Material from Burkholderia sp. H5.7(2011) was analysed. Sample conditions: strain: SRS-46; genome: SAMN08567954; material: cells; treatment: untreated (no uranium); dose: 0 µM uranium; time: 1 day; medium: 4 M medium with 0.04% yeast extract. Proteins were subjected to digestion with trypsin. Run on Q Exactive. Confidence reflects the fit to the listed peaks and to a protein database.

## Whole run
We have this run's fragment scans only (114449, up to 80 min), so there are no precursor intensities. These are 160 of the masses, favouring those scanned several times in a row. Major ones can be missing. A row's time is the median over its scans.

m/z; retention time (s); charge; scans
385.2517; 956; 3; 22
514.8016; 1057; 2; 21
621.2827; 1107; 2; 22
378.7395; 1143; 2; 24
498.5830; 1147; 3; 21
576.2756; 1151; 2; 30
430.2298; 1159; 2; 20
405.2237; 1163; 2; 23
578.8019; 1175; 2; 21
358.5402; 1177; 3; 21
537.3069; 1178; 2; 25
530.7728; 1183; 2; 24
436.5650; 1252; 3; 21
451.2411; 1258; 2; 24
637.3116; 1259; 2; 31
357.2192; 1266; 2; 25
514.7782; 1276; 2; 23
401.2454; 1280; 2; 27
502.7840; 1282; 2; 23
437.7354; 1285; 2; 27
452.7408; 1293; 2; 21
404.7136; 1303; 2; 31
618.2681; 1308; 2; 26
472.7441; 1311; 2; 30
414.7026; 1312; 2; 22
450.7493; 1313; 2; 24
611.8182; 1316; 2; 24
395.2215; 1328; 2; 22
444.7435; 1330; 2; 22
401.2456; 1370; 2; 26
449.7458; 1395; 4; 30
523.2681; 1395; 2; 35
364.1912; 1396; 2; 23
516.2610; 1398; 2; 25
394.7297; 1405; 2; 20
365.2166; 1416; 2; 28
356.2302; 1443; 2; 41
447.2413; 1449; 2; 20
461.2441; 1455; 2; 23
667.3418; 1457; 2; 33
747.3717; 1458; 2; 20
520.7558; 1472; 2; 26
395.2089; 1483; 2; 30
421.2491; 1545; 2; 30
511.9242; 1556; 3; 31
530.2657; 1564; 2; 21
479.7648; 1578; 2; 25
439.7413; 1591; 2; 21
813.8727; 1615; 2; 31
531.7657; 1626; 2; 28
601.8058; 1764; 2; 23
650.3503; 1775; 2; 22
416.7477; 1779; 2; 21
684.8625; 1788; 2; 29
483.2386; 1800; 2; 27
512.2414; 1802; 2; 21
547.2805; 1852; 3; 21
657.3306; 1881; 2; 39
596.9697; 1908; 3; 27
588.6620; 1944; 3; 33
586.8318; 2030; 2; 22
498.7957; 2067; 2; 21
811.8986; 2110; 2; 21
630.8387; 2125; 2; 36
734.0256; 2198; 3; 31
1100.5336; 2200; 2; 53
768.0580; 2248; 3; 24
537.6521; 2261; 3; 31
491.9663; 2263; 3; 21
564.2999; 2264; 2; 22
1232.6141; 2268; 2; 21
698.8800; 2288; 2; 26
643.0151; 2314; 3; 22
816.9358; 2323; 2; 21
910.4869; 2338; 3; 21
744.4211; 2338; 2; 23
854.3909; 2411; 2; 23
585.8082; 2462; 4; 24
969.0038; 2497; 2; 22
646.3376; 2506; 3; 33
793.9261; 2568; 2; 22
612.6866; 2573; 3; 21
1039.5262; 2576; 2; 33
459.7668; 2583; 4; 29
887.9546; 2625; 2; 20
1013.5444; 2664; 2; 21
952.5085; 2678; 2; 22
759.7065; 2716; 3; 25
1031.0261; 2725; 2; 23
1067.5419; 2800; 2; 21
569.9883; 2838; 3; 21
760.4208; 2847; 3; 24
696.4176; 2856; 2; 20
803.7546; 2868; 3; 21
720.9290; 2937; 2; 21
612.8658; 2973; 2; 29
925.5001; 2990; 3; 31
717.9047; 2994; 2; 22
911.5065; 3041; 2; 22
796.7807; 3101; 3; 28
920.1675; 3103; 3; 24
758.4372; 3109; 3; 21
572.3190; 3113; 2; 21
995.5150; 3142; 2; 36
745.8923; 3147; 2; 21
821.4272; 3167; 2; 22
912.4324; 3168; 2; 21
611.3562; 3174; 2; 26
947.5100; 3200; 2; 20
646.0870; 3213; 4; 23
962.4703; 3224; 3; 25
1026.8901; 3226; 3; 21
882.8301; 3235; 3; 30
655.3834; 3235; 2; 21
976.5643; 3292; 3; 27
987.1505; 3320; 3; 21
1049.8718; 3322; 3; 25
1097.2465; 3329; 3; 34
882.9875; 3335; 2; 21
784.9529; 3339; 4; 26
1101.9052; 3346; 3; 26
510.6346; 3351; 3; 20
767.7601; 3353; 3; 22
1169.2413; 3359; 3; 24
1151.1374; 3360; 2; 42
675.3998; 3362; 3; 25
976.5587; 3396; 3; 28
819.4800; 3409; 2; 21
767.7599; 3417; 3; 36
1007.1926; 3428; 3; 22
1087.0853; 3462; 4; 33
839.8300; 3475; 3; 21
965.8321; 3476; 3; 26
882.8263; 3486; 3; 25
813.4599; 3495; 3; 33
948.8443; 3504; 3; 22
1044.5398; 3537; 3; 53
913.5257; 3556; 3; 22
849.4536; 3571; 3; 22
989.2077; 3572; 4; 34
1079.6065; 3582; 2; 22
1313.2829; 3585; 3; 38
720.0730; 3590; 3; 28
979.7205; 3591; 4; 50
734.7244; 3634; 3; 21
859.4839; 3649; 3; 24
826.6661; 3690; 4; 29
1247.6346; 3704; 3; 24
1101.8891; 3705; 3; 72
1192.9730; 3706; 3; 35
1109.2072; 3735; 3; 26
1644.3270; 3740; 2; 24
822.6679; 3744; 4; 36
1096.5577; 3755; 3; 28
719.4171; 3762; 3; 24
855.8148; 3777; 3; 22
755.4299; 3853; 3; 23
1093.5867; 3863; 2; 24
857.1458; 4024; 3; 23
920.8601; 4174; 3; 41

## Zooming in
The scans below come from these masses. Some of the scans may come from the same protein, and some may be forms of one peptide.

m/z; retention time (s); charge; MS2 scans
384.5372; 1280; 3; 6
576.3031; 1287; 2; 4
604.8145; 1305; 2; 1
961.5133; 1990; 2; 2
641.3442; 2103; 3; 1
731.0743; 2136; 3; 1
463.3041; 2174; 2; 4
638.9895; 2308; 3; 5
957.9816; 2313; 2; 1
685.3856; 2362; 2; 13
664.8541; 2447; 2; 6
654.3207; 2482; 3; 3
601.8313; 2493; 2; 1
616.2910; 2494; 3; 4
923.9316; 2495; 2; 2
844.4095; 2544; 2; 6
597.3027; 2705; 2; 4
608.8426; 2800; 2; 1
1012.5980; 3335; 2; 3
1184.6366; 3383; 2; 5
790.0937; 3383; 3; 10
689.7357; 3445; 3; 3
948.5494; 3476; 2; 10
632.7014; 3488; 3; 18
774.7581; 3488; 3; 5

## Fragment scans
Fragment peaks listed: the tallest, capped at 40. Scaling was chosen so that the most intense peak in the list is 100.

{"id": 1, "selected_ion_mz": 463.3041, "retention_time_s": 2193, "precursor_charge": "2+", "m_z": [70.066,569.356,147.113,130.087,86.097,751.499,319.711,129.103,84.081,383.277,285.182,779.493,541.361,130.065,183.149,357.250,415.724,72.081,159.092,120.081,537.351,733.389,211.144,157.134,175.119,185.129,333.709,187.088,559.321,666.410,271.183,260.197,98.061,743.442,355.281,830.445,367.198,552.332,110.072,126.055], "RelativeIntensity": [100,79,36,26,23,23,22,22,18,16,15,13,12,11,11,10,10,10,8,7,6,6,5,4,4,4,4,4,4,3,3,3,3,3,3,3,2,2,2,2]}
Shortlist:
1) RLLWPIK, almost certain
Assignments: [(70.066, "imm P"), (84.081, "imm K-NH3"), (86.097, "imm L/I"), (129.103, "y1-H2O"), (130.087, "y1-NH3"), (147.113, "y1"), (159.092, "imm W"), (183.149, "int PI-CO"), (211.144, "int PI"), (260.197, "y2"), (285.182, "b4²⁺"), (333.709, "b5²⁺"), (355.281, "a3"), (357.250, "y3"), (383.277, "b3"), (541.361, "a4"), (552.332, "b4-NH3"), (569.356, "b4"), (666.410, "b5"), (751.499, "a6"), (779.493, "b6")]

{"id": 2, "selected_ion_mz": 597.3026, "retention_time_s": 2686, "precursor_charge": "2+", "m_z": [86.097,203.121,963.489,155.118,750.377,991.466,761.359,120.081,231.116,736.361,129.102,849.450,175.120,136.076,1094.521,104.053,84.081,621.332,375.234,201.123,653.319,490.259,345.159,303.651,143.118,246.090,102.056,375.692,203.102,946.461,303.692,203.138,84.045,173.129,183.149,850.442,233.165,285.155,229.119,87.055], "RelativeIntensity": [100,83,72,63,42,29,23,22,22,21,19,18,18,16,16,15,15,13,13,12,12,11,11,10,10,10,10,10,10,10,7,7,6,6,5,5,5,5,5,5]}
Shortlist:
1) VMNLDRFDLA, almost certain
Assignments: [(86.097, "imm L/I"), (87.055, "imm N"), (104.053, "imm M"), (120.081, "imm F"), (201.123, "int LD-CO"), (203.121, "a2"), (203.138, "y2"), (229.119, "int LD"), (231.116, "b2"), (246.090, "int MN"), (345.159, "b3"), (621.332, "y5"), (736.361, "y6"), (849.450, "y7"), (946.461, "y8-NH3"), (963.489, "y8"), (991.466, "b8"), (1094.521, "y9")]

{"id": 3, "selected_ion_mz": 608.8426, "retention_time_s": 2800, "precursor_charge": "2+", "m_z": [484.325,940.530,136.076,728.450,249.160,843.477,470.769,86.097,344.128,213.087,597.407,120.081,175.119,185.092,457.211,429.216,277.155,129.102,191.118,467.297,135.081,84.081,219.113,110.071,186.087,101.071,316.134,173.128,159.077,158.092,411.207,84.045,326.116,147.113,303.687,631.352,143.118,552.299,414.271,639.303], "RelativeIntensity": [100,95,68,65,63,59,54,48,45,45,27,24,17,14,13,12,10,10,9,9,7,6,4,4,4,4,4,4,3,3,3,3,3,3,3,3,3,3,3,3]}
Shortlist:
1) LYPDMLPLVR, almost certain
Assignments: [(86.097, "imm L/I"), (136.076, "imm Y"), (158.092, "y1-NH3"), (175.119, "y1"), (185.092, "int PD-CO"), (213.087, "int PD"), (249.160, "a2"), (277.155, "b2"), (344.128, "int PDM"), (457.211, "int PDML"), (467.297, "y4-NH3"), (470.769, "y8²⁺"), (484.325, "y4"), (552.299, "y9²⁺"), (597.407, "y5"), (728.450, "y6"), (843.477, "y7"), (940.530, "y8")]

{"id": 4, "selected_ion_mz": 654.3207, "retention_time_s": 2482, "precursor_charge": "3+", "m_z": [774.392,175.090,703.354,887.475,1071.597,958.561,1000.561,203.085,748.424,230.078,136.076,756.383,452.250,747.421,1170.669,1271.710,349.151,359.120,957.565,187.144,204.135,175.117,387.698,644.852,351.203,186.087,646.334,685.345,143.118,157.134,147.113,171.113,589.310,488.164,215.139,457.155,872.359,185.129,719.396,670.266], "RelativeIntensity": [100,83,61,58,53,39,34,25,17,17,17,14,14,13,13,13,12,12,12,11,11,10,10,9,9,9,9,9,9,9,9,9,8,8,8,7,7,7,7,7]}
Shortlist:
1) AMNDEETVALIAGGHTFGK, almost certain
Assignments: [(143.118, "int VA-CO"), (147.113, "y1"), (157.134, "int AL-CO"), (171.113, "int VA"), (175.090, "a2"), (185.129, "int AL"), (186.087, "int AGG"), (203.085, "b2"), (204.135, "y2"), (230.078, "int ND"), (351.203, "y3"), (359.120, "int NDE"), (387.698, "y8²⁺"), (452.250, "y4"), (488.164, "int NDEE"), (589.310, "y5"), (646.334, "y6"), (685.345, "y7-H2O"), (703.354, "y7"), (756.383, "y8-H2O"), (774.392, "y8"), (887.475, "y9"), (1000.561, "y10"), (1071.597, "y11"), (1170.669, "y12"), (1271.710, "y13")]

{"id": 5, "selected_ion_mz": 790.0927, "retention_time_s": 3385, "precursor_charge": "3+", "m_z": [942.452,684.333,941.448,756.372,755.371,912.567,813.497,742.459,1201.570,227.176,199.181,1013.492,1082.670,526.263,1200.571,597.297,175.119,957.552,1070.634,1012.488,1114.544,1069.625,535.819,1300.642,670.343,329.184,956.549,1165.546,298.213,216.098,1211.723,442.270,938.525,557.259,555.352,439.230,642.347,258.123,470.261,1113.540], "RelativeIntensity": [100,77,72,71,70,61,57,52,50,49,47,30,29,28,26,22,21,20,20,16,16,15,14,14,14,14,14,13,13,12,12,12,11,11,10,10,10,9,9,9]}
Shortlist:
1) ILASGLSVSQLVSTAWASASTYR, almost certain
Assignments: [(175.119, "y1"), (199.181, "a2"), (216.098, "int SQ"), (227.176, "b2"), (258.123, "int AW"), (298.213, "b3"), (329.184, "int SQL"), (439.230, "y3"), (442.270, "b5"), (526.263, "y4"), (555.352, "b6"), (597.297, "y5"), (684.333, "y6"), (755.371, "y7"), (938.525, "b10-H2O"), (941.448, "y8"), (956.549, "b10"), (1012.488, "y9"), (1069.625, "b11"), (1070.634, "b11 13C"), (1113.540, "y10"), (1200.571, "y11")]

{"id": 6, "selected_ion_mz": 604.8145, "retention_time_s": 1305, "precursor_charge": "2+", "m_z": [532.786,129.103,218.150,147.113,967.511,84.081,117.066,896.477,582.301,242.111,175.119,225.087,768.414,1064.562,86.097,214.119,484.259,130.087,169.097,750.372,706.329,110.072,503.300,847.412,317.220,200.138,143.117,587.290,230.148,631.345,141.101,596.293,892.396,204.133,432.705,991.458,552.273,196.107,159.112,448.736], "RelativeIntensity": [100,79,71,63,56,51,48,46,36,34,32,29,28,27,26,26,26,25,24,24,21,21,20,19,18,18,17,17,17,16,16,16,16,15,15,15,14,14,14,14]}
Shortlist:
1) [Carbamidomethyl]-SPAGAHQWVAK, more likely than not
Assignments: [(84.081, "imm K-NH3"), (110.072, "imm H"), (117.066, "a1"), (129.103, "y1-H2O"), (130.087, "y1-NH3"), (141.101, "int PA-CO"), (147.113, "y1"), (169.097, "int PA"), (200.138, "y2-H2O"), (214.119, "a2"), (218.150, "y2"), (242.111, "b2"), (317.220, "y3"), (448.736, "y8²⁺"), (484.259, "y9²⁺"), (503.300, "y4"), (532.786, "y10²⁺"), (596.293, "precursor-NH3²⁺"), (631.345, "y5"), (706.329, "b7"), (768.414, "y6"), (892.396, "b8"), (896.477, "y8"), (967.511, "y9"), (991.458, "b9"), (1064.562, "y10")]

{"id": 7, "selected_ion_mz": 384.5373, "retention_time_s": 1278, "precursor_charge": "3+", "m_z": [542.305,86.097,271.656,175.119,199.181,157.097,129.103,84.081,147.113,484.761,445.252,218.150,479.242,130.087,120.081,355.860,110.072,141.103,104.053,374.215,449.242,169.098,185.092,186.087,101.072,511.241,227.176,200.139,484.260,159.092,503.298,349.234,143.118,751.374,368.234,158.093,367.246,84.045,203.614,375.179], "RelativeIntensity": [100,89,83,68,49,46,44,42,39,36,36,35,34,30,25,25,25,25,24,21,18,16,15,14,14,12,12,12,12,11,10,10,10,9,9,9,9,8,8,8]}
Shortlist:
1) SPAGAHQWVAK, highly likely
Assignments: [(84.045, "imm Q-NH3"), (84.081, "imm K-NH3"), (101.072, "imm Q"), (110.072, "imm H"), (129.103, "y1-H2O"), (130.087, "y1-NH3"), (147.113, "y1"), (157.097, "a2"), (159.092, "imm W"), (185.092, "b2"), (200.139, "y2-H2O"), (218.150, "y2"), (484.260, "y9²⁺"), (503.298, "y4")]

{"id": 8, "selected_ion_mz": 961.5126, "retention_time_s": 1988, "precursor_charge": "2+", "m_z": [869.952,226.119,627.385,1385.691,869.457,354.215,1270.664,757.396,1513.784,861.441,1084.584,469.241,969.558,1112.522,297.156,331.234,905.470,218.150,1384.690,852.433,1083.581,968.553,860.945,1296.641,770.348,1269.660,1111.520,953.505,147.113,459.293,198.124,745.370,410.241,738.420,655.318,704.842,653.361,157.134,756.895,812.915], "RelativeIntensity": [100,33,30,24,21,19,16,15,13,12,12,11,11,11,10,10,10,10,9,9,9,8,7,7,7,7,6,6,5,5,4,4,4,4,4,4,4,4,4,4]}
Shortlist:
1) LAPQKDWE[Methyl]ANQPAQLAK, highly likely
Assignments: [(147.113, "y1"), (157.134, "a2"), (218.150, "y2"), (297.156, "int APQ"), (331.234, "y3"), (354.215, "int PQK"), (410.241, "b4"), (459.293, "y4"), (469.241, "int PQKD"), (627.385, "y6"), (653.361, "b6"), (655.318, "int PQKDW"), (738.420, "y7-NH3"), (756.895, "y13²⁺"), (860.945, "y15-NH3²⁺"), (861.441, "y15-NH3²⁺ 13C"), (869.457, "y15²⁺"), (1083.581, "y10"), (1269.660, "y11"), (1384.690, "y12")]

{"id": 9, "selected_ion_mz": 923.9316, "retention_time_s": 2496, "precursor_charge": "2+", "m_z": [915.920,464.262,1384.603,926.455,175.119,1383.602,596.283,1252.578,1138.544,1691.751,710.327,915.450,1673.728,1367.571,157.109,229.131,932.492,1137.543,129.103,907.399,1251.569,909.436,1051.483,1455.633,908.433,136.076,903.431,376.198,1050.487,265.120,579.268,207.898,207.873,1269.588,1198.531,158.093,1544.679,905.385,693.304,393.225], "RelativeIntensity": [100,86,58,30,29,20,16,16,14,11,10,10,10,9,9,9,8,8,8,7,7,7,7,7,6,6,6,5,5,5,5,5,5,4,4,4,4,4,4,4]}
Shortlist:
1) RFYENPDQFADAFAR, highly likely
Assignments: [(136.076, "imm Y"), (157.109, "y1-H2O"), (158.093, "y1-NH3"), (175.119, "y1"), (229.131, "y2-NH3"), (376.198, "y3-NH3"), (393.225, "y3"), (464.262, "y4"), (596.283, "b4"), (693.304, "b5-NH3"), (710.327, "b5"), (905.385, "b7-NH3"), (908.433, "y8-NH3"), (909.436, "y8-NH3 13C"), (1137.543, "y10"), (1251.569, "y11"), (1383.602, "b11"), (1673.728, "y14-NH3")]

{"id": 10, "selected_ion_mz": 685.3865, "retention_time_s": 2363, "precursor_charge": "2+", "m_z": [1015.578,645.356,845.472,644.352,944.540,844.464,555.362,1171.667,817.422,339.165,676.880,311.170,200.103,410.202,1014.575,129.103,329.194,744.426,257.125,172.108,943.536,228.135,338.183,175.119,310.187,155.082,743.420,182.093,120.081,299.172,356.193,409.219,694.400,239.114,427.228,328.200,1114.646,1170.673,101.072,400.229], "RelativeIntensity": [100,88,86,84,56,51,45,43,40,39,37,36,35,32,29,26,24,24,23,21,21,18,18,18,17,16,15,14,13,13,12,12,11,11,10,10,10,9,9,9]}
Shortlist:
1) NAGIAVTVPFAPGR, almost certain
Assignments: [(120.081, "imm F"), (175.119, "y1"), (328.200, "a4"), (329.194, "y3"), (338.183, "b4-H2O"), (339.165, "b4-NH3"), (356.193, "b4"), (400.229, "y4"), (409.219, "b5-H2O"), (410.202, "b5-NH3"), (427.228, "b5"), (644.352, "y6"), (743.420, "y7"), (844.464, "y8"), (943.536, "y9"), (1014.575, "y10")]

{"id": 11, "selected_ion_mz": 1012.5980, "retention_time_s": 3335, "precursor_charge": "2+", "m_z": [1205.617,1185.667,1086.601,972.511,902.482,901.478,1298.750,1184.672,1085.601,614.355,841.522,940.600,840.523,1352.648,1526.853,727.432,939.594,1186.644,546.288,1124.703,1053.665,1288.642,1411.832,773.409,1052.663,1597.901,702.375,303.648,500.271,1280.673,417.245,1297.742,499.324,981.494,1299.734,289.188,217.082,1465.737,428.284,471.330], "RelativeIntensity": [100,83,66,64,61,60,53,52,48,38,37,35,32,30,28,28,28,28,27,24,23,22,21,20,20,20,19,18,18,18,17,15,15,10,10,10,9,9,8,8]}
Shortlist:
1) KVSLADLIVLAGAAGVEQAAK, almost certain
Assignments: [(289.188, "y3"), (417.245, "y4"), (428.284, "b4"), (471.330, "a5"), (499.324, "b5"), (546.288, "y5"), (614.355, "b6"), (702.375, "y7"), (727.432, "b7"), (773.409, "y8"), (840.523, "b8"), (901.478, "y10"), (902.482, "y10 13C"), (939.594, "b9"), (972.511, "y11"), (1052.663, "b10"), (1053.665, "b10 13C"), (1085.601, "y12"), (1184.672, "y13"), (1297.742, "y14")]

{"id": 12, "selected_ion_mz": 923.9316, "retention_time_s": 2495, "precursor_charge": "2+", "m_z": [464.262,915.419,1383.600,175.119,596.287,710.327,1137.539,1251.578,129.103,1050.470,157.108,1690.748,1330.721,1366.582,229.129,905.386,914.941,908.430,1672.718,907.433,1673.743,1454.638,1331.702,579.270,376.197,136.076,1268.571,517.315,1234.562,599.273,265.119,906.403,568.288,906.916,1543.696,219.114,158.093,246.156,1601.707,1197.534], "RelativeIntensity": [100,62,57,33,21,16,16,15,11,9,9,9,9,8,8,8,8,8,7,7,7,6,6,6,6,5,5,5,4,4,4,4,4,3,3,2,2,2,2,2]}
Same precursor as scan 9 and at about the same time. Shared peaks include scan 9's b4, b5, b11, y1, y4, y10 and y11.
Shortlist:
1) RFYENPDQFADAFAR, almost certain
Assignments: [(136.076, "imm Y"), (157.108, "y1-H2O"), (158.093, "y1-NH3"), (175.119, "y1"), (219.114, "int FA"), (229.129, "y2-NH3"), (246.156, "y2"), (376.197, "y3-NH3"), (464.262, "y4"), (568.288, "a4"), (596.287, "b4"), (599.273, "b9²⁺"), (710.327, "b5"), (905.386, "b7-NH3"), (908.430, "y8-NH3"), (915.419, "precursor-NH3²⁺"), (1050.470, "b8"), (1137.539, "y10"), (1197.534, "b9"), (1234.562, "y11-NH3"), (1251.578, "y11"), (1268.571, "b10"), (1366.582, "b11-NH3"), (1383.600, "b11"), (1454.638, "b12"), (1543.696, "y13"), (1601.707, "b13"), (1690.748, "y14")]

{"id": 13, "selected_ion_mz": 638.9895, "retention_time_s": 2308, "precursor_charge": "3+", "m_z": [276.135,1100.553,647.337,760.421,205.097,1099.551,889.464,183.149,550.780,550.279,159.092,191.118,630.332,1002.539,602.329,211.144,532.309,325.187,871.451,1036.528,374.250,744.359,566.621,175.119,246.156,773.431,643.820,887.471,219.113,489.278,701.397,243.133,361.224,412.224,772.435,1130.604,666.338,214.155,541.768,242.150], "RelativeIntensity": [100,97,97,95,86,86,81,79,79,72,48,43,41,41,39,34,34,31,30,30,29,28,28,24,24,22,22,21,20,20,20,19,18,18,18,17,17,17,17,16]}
Shortlist:
1) FAPLNSWPDNGNLDKAR, almost certain
Assignments: [(159.092, "imm W"), (175.119, "y1"), (191.118, "a2"), (219.113, "b2"), (246.156, "y2"), (325.187, "int PLN"), (374.250, "y3"), (489.278, "y4"), (541.768, "y10-NH3²⁺"), (550.279, "y10²⁺"), (550.780, "y10²⁺ 13C"), (773.431, "y7"), (887.471, "y8"), (1099.551, "y10"), (1100.553, "y10 13C")]

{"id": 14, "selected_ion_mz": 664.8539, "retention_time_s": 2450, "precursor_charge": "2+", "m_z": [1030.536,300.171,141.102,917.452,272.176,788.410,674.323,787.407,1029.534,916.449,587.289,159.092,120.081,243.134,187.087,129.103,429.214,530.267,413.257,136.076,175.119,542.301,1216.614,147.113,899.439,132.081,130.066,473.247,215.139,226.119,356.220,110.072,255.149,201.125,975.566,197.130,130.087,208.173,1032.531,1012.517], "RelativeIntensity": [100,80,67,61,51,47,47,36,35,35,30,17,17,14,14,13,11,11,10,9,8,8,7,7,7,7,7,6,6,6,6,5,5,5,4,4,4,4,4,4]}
Shortlist:
1) IWLELSGGPNSR, almost certain
Assignments: [(159.092, "imm W"), (175.119, "y1"), (201.125, "int LS"), (215.139, "int LE-CO"), (243.134, "int LE"), (272.176, "a2"), (300.171, "b2"), (356.220, "int LEL"), (413.257, "b3"), (429.214, "int WLE"), (473.247, "y4"), (530.267, "y5"), (542.301, "b4"), (587.289, "y6"), (674.323, "y7"), (787.407, "y8"), (916.449, "y9"), (1029.534, "y10")]

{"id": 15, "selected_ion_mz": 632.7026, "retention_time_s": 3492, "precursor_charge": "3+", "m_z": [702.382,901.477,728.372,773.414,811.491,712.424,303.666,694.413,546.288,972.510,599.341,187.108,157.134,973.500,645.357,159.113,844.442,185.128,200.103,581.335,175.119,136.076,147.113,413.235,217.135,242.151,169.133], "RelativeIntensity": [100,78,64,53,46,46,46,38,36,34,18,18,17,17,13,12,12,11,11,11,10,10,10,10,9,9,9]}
Compared with scan 11, this peptide measures about 128.10 Da lighter. Shared peaks include that scan's y5, y7, y8, y10 and y11. Shifted by that mass: scan 11's b7 to 599.341 (b6 here), b8 to 712.424 (b7 here), b9 to 811.491 (b8 here).
Shortlist:
1) VSLADLIVLAGAAGVEQAAK, almost certain
Assignments: [(147.113, "y1"), (157.134, "int LA-CO"), (159.113, "a2"), (185.128, "int LA"), (187.108, "b2"), (200.103, "int QA"), (242.151, "int LAG"), (546.288, "y5"), (581.335, "b6-H2O"), (599.341, "b6"), (645.357, "y6"), (694.413, "b7-H2O"), (702.382, "y7"), (712.424, "b7"), (773.414, "y8"), (811.491, "b8"), (901.477, "y10"), (972.510, "y11")]

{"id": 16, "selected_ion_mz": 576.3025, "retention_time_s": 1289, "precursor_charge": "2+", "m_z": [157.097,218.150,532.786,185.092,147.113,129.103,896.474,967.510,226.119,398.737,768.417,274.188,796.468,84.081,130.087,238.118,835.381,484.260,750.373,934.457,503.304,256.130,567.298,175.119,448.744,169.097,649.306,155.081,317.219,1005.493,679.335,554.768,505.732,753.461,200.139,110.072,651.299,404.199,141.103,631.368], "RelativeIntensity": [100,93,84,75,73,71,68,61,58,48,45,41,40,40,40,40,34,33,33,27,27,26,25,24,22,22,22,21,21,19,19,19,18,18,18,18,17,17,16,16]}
Same neutral mass as scan 7, at another charge and at about the same time. Shared peaks include scan 7's b2, y1, y2 and y9²⁺.
Shortlist:
1) SPAGAHQWVAK, almost certain
Assignments: [(84.081, "imm K-NH3"), (110.072, "imm H"), (129.103, "y1-H2O"), (130.087, "y1-NH3"), (141.103, "int PA-CO"), (147.113, "y1"), (157.097, "a2"), (169.097, "int PA"), (185.092, "b2"), (200.139, "y2-H2O"), (218.150, "y2"), (226.119, "int PAG"), (238.118, "b3-H2O"), (256.130, "b3"), (317.219, "y3"), (448.744, "y8²⁺"), (484.260, "y9²⁺"), (532.786, "y10²⁺"), (567.298, "precursor-H2O²⁺"), (649.306, "b7"), (768.417, "y6"), (835.381, "b8"), (896.474, "y8"), (934.457, "b9"), (967.510, "y9"), (1005.493, "b10")]

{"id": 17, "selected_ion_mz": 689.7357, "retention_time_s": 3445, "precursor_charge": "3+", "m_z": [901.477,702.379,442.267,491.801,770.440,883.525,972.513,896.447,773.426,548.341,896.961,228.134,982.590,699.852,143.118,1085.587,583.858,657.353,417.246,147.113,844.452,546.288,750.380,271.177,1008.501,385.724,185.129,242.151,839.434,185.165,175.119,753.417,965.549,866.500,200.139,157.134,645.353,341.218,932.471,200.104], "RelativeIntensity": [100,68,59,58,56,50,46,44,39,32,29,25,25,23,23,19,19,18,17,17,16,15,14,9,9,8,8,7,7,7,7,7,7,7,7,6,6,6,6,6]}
Relative to scan 11, this peptide measures about 43.00 Da heavier. Recurring here: scan 11's y4, y5, y7, y10, y11 and y12. Moved by the same mass: scan 11's b6 to 657.353, b7 to 770.440, b8 to 883.525, b9 to 982.590.
Shortlist:
1) [Carbamyl]-KVSLADLIVLAGAAGVEQAAK, more likely than not
2) K[Carbamyl]VSLADLIVLAGAAGVEQAAK, less likely
Assignments, taking the likeliest candidate: [(147.113, "y1"), (157.134, "int LA-CO"), (185.129, "int LA"), (200.104, "int QA"), (200.139, "y2-H2O"), (228.134, "int AGV"), (242.151, "int LAG"), (271.177, "b2"), (341.218, "int VLAG"), (385.724, "b7²⁺"), (417.246, "y4"), (442.267, "b8²⁺"), (491.801, "b9²⁺"), (546.288, "y5"), (548.341, "b10²⁺"), (583.858, "b11²⁺"), (645.353, "y6"), (657.353, "b6"), (702.379, "y7"), (753.417, "b7-NH3"), (770.440, "b7"), (844.452, "y9"), (866.500, "b8-NH3"), (883.525, "b8"), (901.477, "y10"), (972.513, "y11"), (982.590, "b9"), (1085.587, "y12")]

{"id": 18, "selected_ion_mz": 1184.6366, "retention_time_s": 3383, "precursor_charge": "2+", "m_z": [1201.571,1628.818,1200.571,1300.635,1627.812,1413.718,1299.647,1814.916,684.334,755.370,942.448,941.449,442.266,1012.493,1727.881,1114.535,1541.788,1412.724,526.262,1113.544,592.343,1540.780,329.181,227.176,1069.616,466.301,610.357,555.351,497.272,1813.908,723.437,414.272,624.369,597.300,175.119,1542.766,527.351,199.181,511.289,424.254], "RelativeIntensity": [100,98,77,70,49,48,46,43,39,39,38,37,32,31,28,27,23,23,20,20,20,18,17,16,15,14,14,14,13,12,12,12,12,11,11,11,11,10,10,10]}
Same neutral mass as scan 5, at another charge and at about the same time. The peaks in common include that scan's y4, y5, y6, y7, y8, y9, y10 and y11.
Shortlist:
1) ILASGLSVSQLVSTAWASASTYR, almost certain
Assignments: [(175.119, "y1"), (199.181, "a2"), (227.176, "b2"), (329.181, "int SQL"), (414.272, "a5"), (424.254, "b5-H2O"), (442.266, "b5"), (526.262, "y4"), (555.351, "b6"), (597.300, "y5"), (624.369, "b7-H2O"), (684.334, "y6"), (723.437, "b8-H2O"), (755.370, "y7"), (941.449, "y8"), (942.448, "y8 13C"), (1012.493, "y9"), (1069.616, "b11"), (1113.544, "y10"), (1200.571, "y11"), (1201.571, "y11 13C"), (1299.647, "y12"), (1412.724, "y13"), (1540.780, "y14"), (1541.788, "y14 13C"), (1627.812, "y15"), (1813.908, "y17")]

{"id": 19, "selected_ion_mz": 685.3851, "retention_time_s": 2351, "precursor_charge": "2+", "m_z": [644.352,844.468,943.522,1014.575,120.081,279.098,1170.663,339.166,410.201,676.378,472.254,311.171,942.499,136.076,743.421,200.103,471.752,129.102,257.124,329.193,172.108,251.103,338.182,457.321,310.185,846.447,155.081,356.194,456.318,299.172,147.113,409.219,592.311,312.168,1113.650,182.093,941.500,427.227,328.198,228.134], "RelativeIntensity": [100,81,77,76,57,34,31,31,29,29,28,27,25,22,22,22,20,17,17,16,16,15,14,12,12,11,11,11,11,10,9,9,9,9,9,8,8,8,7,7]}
The same precursor as scan 10 and at about the same time. The peaks in common include scan 10's b4, b5, y3, y6, y7, y8 and y10.
Shortlist:
1) NAGIAVTVPFAPGR, highly likely
Assignments: [(120.081, "imm F"), (155.081, "int PG"), (312.168, "y3-NH3"), (328.198, "a4"), (329.193, "y3"), (338.182, "b4-H2O"), (339.166, "b4-NH3"), (356.194, "b4"), (409.219, "b5-H2O"), (410.201, "b5-NH3"), (427.227, "b5"), (644.352, "y6"), (676.378, "precursor-H2O²⁺"), (743.421, "y7"), (844.468, "y8"), (1014.575, "y10")]

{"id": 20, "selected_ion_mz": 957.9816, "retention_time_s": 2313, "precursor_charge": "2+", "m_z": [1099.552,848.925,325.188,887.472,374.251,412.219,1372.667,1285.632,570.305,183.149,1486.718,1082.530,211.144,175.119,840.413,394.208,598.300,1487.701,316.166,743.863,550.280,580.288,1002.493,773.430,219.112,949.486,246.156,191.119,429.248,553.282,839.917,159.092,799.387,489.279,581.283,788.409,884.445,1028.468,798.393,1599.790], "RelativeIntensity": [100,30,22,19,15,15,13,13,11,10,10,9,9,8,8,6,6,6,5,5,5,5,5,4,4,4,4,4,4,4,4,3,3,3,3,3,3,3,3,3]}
Same neutral mass as scan 13, at another charge and at about the same time. Shared peaks include that scan's y1, y2, y3, y4, y7, y8, y10 and y10²⁺.
Shortlist:
1) FAPLNSWPDNGNLDKAR, almost certain
Assignments: [(159.092, "imm W"), (175.119, "y1"), (183.149, "int PL-CO"), (191.119, "a2"), (211.144, "int PL"), (219.112, "b2"), (246.156, "y2"), (316.166, "b3"), (325.188, "int PLN"), (374.251, "y3"), (412.219, "int PLNS"), (429.248, "b4"), (489.279, "y4"), (550.280, "y10²⁺"), (598.300, "int PLNSW"), (743.863, "y13²⁺"), (773.430, "y7"), (798.393, "b7-H2O"), (839.917, "y15-H2O²⁺"), (840.413, "y15-NH3²⁺"), (848.925, "y15²⁺"), (884.445, "y16²⁺"), (887.472, "y8"), (1002.493, "y9"), (1082.530, "y10-NH3"), (1099.552, "y10"), (1285.632, "y11"), (1372.667, "y12"), (1486.718, "y13"), (1599.790, "y14")]

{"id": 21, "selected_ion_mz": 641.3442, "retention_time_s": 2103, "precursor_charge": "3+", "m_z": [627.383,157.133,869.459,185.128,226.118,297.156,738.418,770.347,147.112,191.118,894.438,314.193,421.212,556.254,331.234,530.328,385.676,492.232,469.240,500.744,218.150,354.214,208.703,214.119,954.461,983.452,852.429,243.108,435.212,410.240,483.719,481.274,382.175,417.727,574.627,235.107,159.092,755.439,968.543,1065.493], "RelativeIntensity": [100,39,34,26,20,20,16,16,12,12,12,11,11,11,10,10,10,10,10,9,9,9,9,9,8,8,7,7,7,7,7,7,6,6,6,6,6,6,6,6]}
Shortlist:
1) LAPQKD[Methyl]WEANQPAQLAK, about even
2) LAPQKDWE[Methyl]ANQPAQLAK, less likely
3) LAPQK[Methyl]DWEANQPAQLAK, less likely
Assignments, taking the likeliest candidate: [(147.112, "y1"), (157.133, "a2"), (159.092, "imm W"), (185.128, "b2"), (218.150, "y2"), (226.118, "int PQ"), (243.108, "int NQ"), (297.156, "int APQ"), (314.193, "y6²⁺"), (331.234, "y3"), (354.214, "int PQK"), (410.240, "b4"), (481.274, "int PAQLA"), (530.328, "y5"), (627.383, "y6"), (738.418, "y7-NH3"), (755.439, "y7"), (869.459, "y15²⁺")]

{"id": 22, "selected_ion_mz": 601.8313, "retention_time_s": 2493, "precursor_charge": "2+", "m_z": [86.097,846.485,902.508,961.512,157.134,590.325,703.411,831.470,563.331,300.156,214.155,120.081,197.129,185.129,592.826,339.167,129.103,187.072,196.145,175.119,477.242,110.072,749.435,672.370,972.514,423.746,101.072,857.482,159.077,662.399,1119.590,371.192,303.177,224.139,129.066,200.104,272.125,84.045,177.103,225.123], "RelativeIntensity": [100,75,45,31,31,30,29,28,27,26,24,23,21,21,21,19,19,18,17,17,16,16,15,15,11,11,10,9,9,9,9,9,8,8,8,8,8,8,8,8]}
Shortlist:
1) QIDPSVFIGAR, almost certain
Assignments: [(84.045, "imm Q-NH3"), (86.097, "imm L/I"), (101.072, "a1"), (120.081, "imm F"), (129.066, "int GA"), (175.119, "y1"), (214.155, "a2"), (224.139, "b2-H2O"), (225.123, "b2-NH3"), (303.177, "y3"), (339.167, "b3-H2O"), (423.746, "y8²⁺"), (563.331, "y5"), (592.826, "precursor-H2O²⁺"), (662.399, "y6"), (749.435, "y7"), (846.485, "y8"), (961.512, "y9")]
Probable second peptide in the scan: DAIAQILTNSR, charge 2, m/z 601.33; its peaks: b2 187.072, b3 300.156, b4 371.192, y4 477.242, y5 590.325, y6 703.411, y7 831.470, y8 902.508

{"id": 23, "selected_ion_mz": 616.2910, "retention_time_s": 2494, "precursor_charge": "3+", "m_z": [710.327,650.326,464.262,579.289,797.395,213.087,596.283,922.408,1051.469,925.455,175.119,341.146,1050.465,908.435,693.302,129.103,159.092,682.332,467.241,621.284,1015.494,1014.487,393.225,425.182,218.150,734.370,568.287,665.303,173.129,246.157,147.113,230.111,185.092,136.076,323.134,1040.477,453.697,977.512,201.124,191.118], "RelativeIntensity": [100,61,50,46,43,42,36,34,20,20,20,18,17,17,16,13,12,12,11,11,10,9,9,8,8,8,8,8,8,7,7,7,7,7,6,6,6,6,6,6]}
The same neutral mass as scan 9, at another charge and at about the same time. Recurring here: that scan's b4, b5, y1, y3 and y4.
Shortlist:
1) RFYENPDQFADAFAR, almost certain
Assignments: [(136.076, "imm Y"), (175.119, "y1"), (185.092, "int PD-CO"), (213.087, "int PD"), (246.157, "y2"), (323.134, "int ENP-H2O"), (341.146, "int ENP"), (393.225, "y3"), (464.262, "y4"), (467.241, "b3"), (568.287, "a4"), (579.289, "y5"), (596.283, "b4"), (650.326, "y6"), (682.332, "a5"), (693.302, "b5-NH3"), (710.327, "b5"), (797.395, "y7"), (908.435, "y8-NH3"), (922.408, "b7"), (925.455, "y8"), (1040.477, "y9"), (1050.465, "b8"), (1051.469, "b8 13C")]

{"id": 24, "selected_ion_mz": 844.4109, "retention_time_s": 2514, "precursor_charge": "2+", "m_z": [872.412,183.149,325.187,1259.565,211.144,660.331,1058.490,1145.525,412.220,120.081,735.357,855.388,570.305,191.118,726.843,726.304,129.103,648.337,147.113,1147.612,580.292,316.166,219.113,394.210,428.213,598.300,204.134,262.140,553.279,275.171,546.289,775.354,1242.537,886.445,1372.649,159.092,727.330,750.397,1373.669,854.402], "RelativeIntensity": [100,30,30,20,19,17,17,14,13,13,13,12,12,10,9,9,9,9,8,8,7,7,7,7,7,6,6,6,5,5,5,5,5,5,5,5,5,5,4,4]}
Against scan 13, this peptide measures about 227.14 Da lighter. Recurring here: that scan's b2. Shifted by that mass: that scan's y3 to 147.113 (y1 here), y4 to 262.140 (y2 here), y7 to 546.289 (y5 here), y8 to 660.331 (y6 here), y10 to 872.412 (y8 here).
Shortlist:
1) FAPLNSWPDNGNLDK, almost certain
Assignments: [(120.081, "imm F"), (129.103, "y1-H2O"), (147.113, "y1"), (159.092, "imm W"), (183.149, "int PL-CO"), (191.118, "a2"), (211.144, "int PL"), (219.113, "b2"), (262.140, "y2"), (316.166, "b3"), (325.187, "int PLN"), (412.220, "int PLNS"), (546.289, "y5"), (598.300, "int PLNSW"), (660.331, "y6"), (726.843, "y13-NH3²⁺"), (735.357, "y13²⁺"), (775.354, "y7"), (854.402, "y8-H2O"), (855.388, "y8-NH3"), (872.412, "y8"), (1058.490, "y9"), (1145.525, "y10"), (1242.537, "y11-NH3"), (1259.565, "y11"), (1372.649, "y12")]

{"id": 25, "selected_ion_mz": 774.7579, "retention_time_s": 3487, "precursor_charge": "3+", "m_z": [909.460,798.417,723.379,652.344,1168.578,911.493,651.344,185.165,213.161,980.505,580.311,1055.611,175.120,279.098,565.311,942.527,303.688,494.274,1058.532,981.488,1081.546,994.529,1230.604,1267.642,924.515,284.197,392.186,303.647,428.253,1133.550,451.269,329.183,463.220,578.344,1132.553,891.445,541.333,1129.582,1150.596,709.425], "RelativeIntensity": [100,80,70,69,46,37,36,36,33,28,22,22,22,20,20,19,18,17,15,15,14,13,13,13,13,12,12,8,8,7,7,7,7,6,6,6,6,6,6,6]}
Shortlist:
1) VLASGLSVSQLVSTAWASAATFR, almost certain
Assignments: [(175.120, "y1"), (185.165, "a2"), (213.161, "b2"), (284.197, "b3"), (329.183, "int SQL"), (428.253, "b5"), (494.274, "y4"), (541.333, "b6"), (565.311, "y5"), (652.344, "y6"), (709.425, "b8-H2O"), (723.379, "y7"), (798.417, "y15²⁺"), (909.460, "y8"), (924.515, "b10-H2O"), (942.527, "b10"), (980.505, "y9"), (1055.611, "b11"), (1081.546, "y10"), (1168.578, "y11"), (1267.642, "y12")]

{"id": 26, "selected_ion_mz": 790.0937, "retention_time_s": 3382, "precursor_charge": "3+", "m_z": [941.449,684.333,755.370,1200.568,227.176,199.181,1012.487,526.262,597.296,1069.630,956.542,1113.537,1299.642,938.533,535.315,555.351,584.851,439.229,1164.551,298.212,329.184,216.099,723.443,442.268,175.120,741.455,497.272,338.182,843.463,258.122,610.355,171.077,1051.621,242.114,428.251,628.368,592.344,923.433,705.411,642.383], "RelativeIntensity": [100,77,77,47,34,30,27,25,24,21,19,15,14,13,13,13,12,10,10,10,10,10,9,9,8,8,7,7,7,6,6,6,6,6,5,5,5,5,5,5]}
The same neutral mass as scan 18, at another charge and at about the same time. Recurring here: scan 18's y5, y6, y7, y8, y9, y10, y11 and y12.
Shortlist:
1) ILASGLSVSQLVSTAWASASTYR, almost certain
Assignments: [(175.120, "y1"), (199.181, "a2"), (216.099, "int SQ"), (227.176, "b2"), (258.122, "int AW"), (298.212, "b3"), (329.184, "int SQL"), (338.182, "y2"), (428.251, "int VSQL"), (439.229, "y3"), (442.268, "b5"), (526.262, "y4"), (555.351, "b6"), (597.296, "y5"), (642.383, "b7"), (684.333, "y6"), (723.443, "b8-H2O"), (741.455, "b8"), (755.370, "y7"), (923.433, "y8-H2O"), (938.533, "b10-H2O"), (941.449, "y8"), (956.542, "b10"), (1012.487, "y9"), (1051.621, "b11-H2O"), (1069.630, "b11"), (1113.537, "y10"), (1200.568, "y11"), (1299.642, "y12")]

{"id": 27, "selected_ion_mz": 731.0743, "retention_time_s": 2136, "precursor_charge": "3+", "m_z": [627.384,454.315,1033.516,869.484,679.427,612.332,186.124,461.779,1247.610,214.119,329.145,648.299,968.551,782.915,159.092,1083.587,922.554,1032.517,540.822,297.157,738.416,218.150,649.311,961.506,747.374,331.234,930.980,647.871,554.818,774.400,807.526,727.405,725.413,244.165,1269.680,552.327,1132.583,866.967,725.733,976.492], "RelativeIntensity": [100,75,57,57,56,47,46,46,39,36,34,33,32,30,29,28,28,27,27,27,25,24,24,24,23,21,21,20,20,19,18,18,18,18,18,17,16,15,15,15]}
Against scan 8, this peptide measures about 269.19 Da heavier. Recurring here: that scan's y2, y3, y6, y10 and y11. Shifted by that mass: that scan's b4 to 679.427 (b6 here), b6 to 922.554 (b8 here).
Shortlist:
1) IRLAPQKDWE[Methyl]ANQPAQLAK, highly likely
Assignments: [(159.092, "imm W"), (218.150, "y2"), (297.157, "int APQ"), (329.145, "int E[Methyl]AN"), (331.234, "y3"), (454.315, "b4"), (461.779, "b8²⁺"), (554.818, "b9²⁺"), (627.384, "y6"), (679.427, "b6"), (738.416, "y7-NH3"), (774.400, "b13-NH3²⁺"), (782.915, "b13²⁺"), (807.526, "b7"), (866.967, "b15²⁺"), (869.484, "y8"), (922.554, "b8"), (930.980, "b16²⁺"), (961.506, "y17²⁺"), (1083.587, "y10"), (1269.680, "y11")]

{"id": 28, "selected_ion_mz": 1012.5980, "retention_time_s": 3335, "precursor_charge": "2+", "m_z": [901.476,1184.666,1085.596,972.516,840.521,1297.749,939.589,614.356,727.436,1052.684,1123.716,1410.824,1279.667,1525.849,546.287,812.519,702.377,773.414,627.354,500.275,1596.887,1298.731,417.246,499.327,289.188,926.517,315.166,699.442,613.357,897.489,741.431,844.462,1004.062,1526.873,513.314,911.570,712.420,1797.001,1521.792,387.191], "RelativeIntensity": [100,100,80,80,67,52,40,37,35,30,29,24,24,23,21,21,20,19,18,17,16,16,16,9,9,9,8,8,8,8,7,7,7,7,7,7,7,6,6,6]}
The same precursor as scan 11 and at about the same time. The peaks in common include scan 11's y5, y7, y8, y10, y11, y12, y13 and y14.
Shortlist:
1) KVSLADLIVLAGAAGVEQAAK, almost certain
Assignments: [(289.188, "y3"), (387.191, "int SLAD"), (417.246, "y4"), (499.327, "b5"), (546.287, "y5"), (614.356, "b6"), (627.354, "y6-H2O"), (699.442, "a7"), (702.377, "y7"), (727.436, "b7"), (773.414, "y8"), (840.521, "b8"), (844.462, "y9"), (901.476, "y10"), (939.589, "b9"), (972.516, "y11"), (1004.062, "precursor-NH3²⁺"), (1052.684, "b10"), (1085.596, "y12"), (1123.716, "b11"), (1184.666, "y13"), (1297.749, "y14"), (1410.824, "y15"), (1525.849, "y16"), (1596.887, "y17"), (1797.001, "y19")]

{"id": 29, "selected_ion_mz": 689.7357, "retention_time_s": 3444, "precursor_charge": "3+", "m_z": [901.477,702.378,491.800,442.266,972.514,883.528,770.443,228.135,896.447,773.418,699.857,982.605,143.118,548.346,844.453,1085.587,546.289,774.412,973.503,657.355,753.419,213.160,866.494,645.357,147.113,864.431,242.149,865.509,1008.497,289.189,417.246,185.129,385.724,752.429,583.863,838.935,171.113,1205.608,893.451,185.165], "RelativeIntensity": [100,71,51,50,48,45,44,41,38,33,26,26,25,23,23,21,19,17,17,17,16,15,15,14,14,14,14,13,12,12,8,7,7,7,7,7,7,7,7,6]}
Relative to scan 11, this peptide measures about 43.00 Da heavier. The peaks in common include that scan's y3, y4, y5, y7, y8, y10, y11 and y12. Shifted by that mass: scan 11's b6 to 657.355, b7 to 770.443, b8 to 883.528, b9 to 982.605.
Shortlist:
1) [Carbamyl]-KVSLADLIVLAGAAGVEQAAK, more likely than not
Assignments: [(147.113, "y1"), (185.129, "int LA"), (185.165, "int IV-CO"), (213.160, "int IV"), (228.135, "int AGV"), (242.149, "int LAG"), (289.189, "y3"), (385.724, "b7²⁺"), (417.246, "y4"), (442.266, "b8²⁺"), (491.800, "b9²⁺"), (546.289, "y5"), (548.346, "b10²⁺"), (583.863, "b11²⁺"), (645.357, "y6"), (657.355, "b6"), (702.378, "y7"), (752.429, "b7-H2O"), (753.419, "b7-NH3"), (770.443, "b7"), (773.418, "y8"), (844.453, "y9"), (865.509, "b8-H2O"), (866.494, "b8-NH3"), (883.528, "b8"), (901.477, "y10"), (972.514, "y11"), (982.605, "b9"), (1085.587, "y12")]

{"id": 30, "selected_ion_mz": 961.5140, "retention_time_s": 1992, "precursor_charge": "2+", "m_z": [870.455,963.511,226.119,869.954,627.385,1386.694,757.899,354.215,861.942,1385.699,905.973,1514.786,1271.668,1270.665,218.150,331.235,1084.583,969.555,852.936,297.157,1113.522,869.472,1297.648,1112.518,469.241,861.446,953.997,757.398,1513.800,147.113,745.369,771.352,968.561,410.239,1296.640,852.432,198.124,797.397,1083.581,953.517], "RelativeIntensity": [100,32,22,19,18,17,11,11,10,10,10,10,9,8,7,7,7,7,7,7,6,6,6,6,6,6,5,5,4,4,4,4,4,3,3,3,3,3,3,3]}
Shortlist:
1) LAPQKDWE[Methyl]ANQPAQLAK, less likely
Assignments: [(147.113, "y1"), (218.150, "y2"), (331.235, "y3"), (410.239, "b4"), (627.385, "y6"), (852.936, "b15²⁺"), (1083.581, "y10")]

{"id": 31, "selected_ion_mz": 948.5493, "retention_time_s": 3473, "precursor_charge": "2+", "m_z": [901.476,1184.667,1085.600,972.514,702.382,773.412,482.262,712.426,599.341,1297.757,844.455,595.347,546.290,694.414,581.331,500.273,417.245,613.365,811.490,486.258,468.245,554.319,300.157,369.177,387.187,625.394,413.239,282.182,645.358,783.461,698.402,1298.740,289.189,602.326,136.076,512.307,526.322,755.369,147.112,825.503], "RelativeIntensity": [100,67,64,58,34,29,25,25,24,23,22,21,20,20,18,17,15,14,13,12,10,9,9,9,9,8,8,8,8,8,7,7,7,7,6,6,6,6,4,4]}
The same neutral mass as scan 15, at another charge and at about the same time. Recurring here: that scan's b8, y1, y5, y6, y7, y8, y10 and y11.
Shortlist:
1) VSLADLIVLAGAAGVEQAAK, almost certain
Assignments: [(147.112, "y1"), (282.182, "b3-H2O"), (289.189, "y3"), (300.157, "int LAD"), (387.187, "int SLAD"), (413.239, "int LADL"), (417.245, "y4"), (468.245, "b5-H2O"), (486.258, "b5"), (546.290, "y5"), (581.331, "b6-H2O"), (599.341, "b6"), (645.358, "y6"), (694.414, "b7-H2O"), (702.382, "y7"), (712.426, "b7"), (773.412, "y8"), (811.490, "b8"), (844.455, "y9"), (901.476, "y10"), (972.514, "y11"), (1085.600, "y12"), (1184.667, "y13"), (1297.757, "y14")]

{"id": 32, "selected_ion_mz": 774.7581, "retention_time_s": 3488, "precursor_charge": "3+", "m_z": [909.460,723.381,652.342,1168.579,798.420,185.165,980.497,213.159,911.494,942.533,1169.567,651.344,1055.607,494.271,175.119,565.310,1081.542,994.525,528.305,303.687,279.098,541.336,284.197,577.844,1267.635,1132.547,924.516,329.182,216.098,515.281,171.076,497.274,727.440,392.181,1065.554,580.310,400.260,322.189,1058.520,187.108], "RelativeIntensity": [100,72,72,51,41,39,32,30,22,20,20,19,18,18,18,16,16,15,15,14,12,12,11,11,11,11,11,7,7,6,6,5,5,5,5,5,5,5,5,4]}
Same precursor as scan 25 and at about the same time. Recurring here: scan 25's y6, y7, y8, y9, y10, y11, y12 and y15²⁺.
Shortlist:
1) VLASGLSVSQLVSTAWASAATFR, almost certain
Assignments: [(175.119, "y1"), (185.165, "a2"), (187.108, "int SV"), (213.159, "b2"), (216.098, "int SQ"), (284.197, "b3"), (322.189, "y2"), (329.182, "int SQL"), (494.271, "y4"), (541.336, "b6"), (565.310, "y5"), (652.342, "y6"), (723.381, "y7"), (727.440, "b8"), (798.420, "y15²⁺"), (909.460, "y8"), (924.516, "b10-H2O"), (942.533, "b10"), (980.497, "y9"), (1055.607, "b11"), (1081.542, "y10"), (1168.579, "y11"), (1267.635, "y12")]

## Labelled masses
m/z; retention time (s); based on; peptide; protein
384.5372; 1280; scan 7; SPAGAHQWVAK; katG
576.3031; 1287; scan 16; SPAGAHQWVAK; katG
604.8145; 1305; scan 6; [Carbamidomethyl]-SPAGAHQWVAK (uncertain); katG, if the peptide is right
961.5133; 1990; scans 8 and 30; LAPQKDWE[Methyl]ANQPAQLAK; katG
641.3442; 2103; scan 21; LAPQKD[Methyl]WEANQPAQLAK (site uncertain); katG
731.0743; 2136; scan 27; IRLAPQKDWE[Methyl]ANQPAQLAK; katG
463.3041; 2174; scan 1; RLLWPIK; katG
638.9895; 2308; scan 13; FAPLNSWPDNGNLDKAR; katG
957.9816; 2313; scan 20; FAPLNSWPDNGNLDKAR; katG
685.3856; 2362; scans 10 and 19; NAGIAVTVPFAPGR; a variant or close relative of katG
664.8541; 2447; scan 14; IWLELSGGPNSR; katG
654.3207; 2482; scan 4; AMNDEETVALIAGGHTFGK; katG
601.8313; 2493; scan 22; QIDPSVFIGAR; a variant or close relative of DUF1993 domain-containing protein (A0A2S8I4X5)
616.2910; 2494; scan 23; RFYENPDQFADAFAR; katG
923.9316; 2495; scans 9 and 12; RFYENPDQFADAFAR; katG
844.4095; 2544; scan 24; FAPLNSWPDNGNLDK; katG
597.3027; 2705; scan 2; VMNLDRFDLA; katG
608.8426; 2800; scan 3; LYPDMLPLVR; DUF1993 domain-containing protein (A0A2S8I4X5)
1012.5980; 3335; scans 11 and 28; KVSLADLIVLAGAAGVEQAAK; a variant or close relative of katG
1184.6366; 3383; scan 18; ILASGLSVSQLVSTAWASASTYR; a variant or close relative of katG
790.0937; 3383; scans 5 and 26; ILASGLSVSQLVSTAWASASTYR; a variant or close relative of katG
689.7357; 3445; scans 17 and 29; [Carbamyl]-KVSLADLIVLAGAAGVEQAAK (uncertain); a variant or close relative of katG, if the peptide is right
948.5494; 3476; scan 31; VSLADLIVLAGAAGVEQAAK; katG
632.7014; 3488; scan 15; VSLADLIVLAGAAGVEQAAK; katG
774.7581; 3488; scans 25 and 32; VLASGLSVSQLVSTAWASAATFR; a variant or close relative of katG

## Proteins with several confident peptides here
- Scans 1, 2, 4, 5, 7, 8, 9, 10, 11, 12, 13, 14, 15, 16, 17, 18, 19, 20, 21, 23, 24, 25, 26, 27, 28, 31 and 32: 15 peptides of Catalase-peroxidase (katG, A0AA40UYB2, Burkholderia ubonensis) or of its close relatives. Scans 6, 29 and 30 may belong here too.
- Scans 3 and 22: 2 peptides of DUF1993 domain-containing protein (C5615_34475, A0A2S8I4X5, Burkholderia cepacia) or of its close relatives.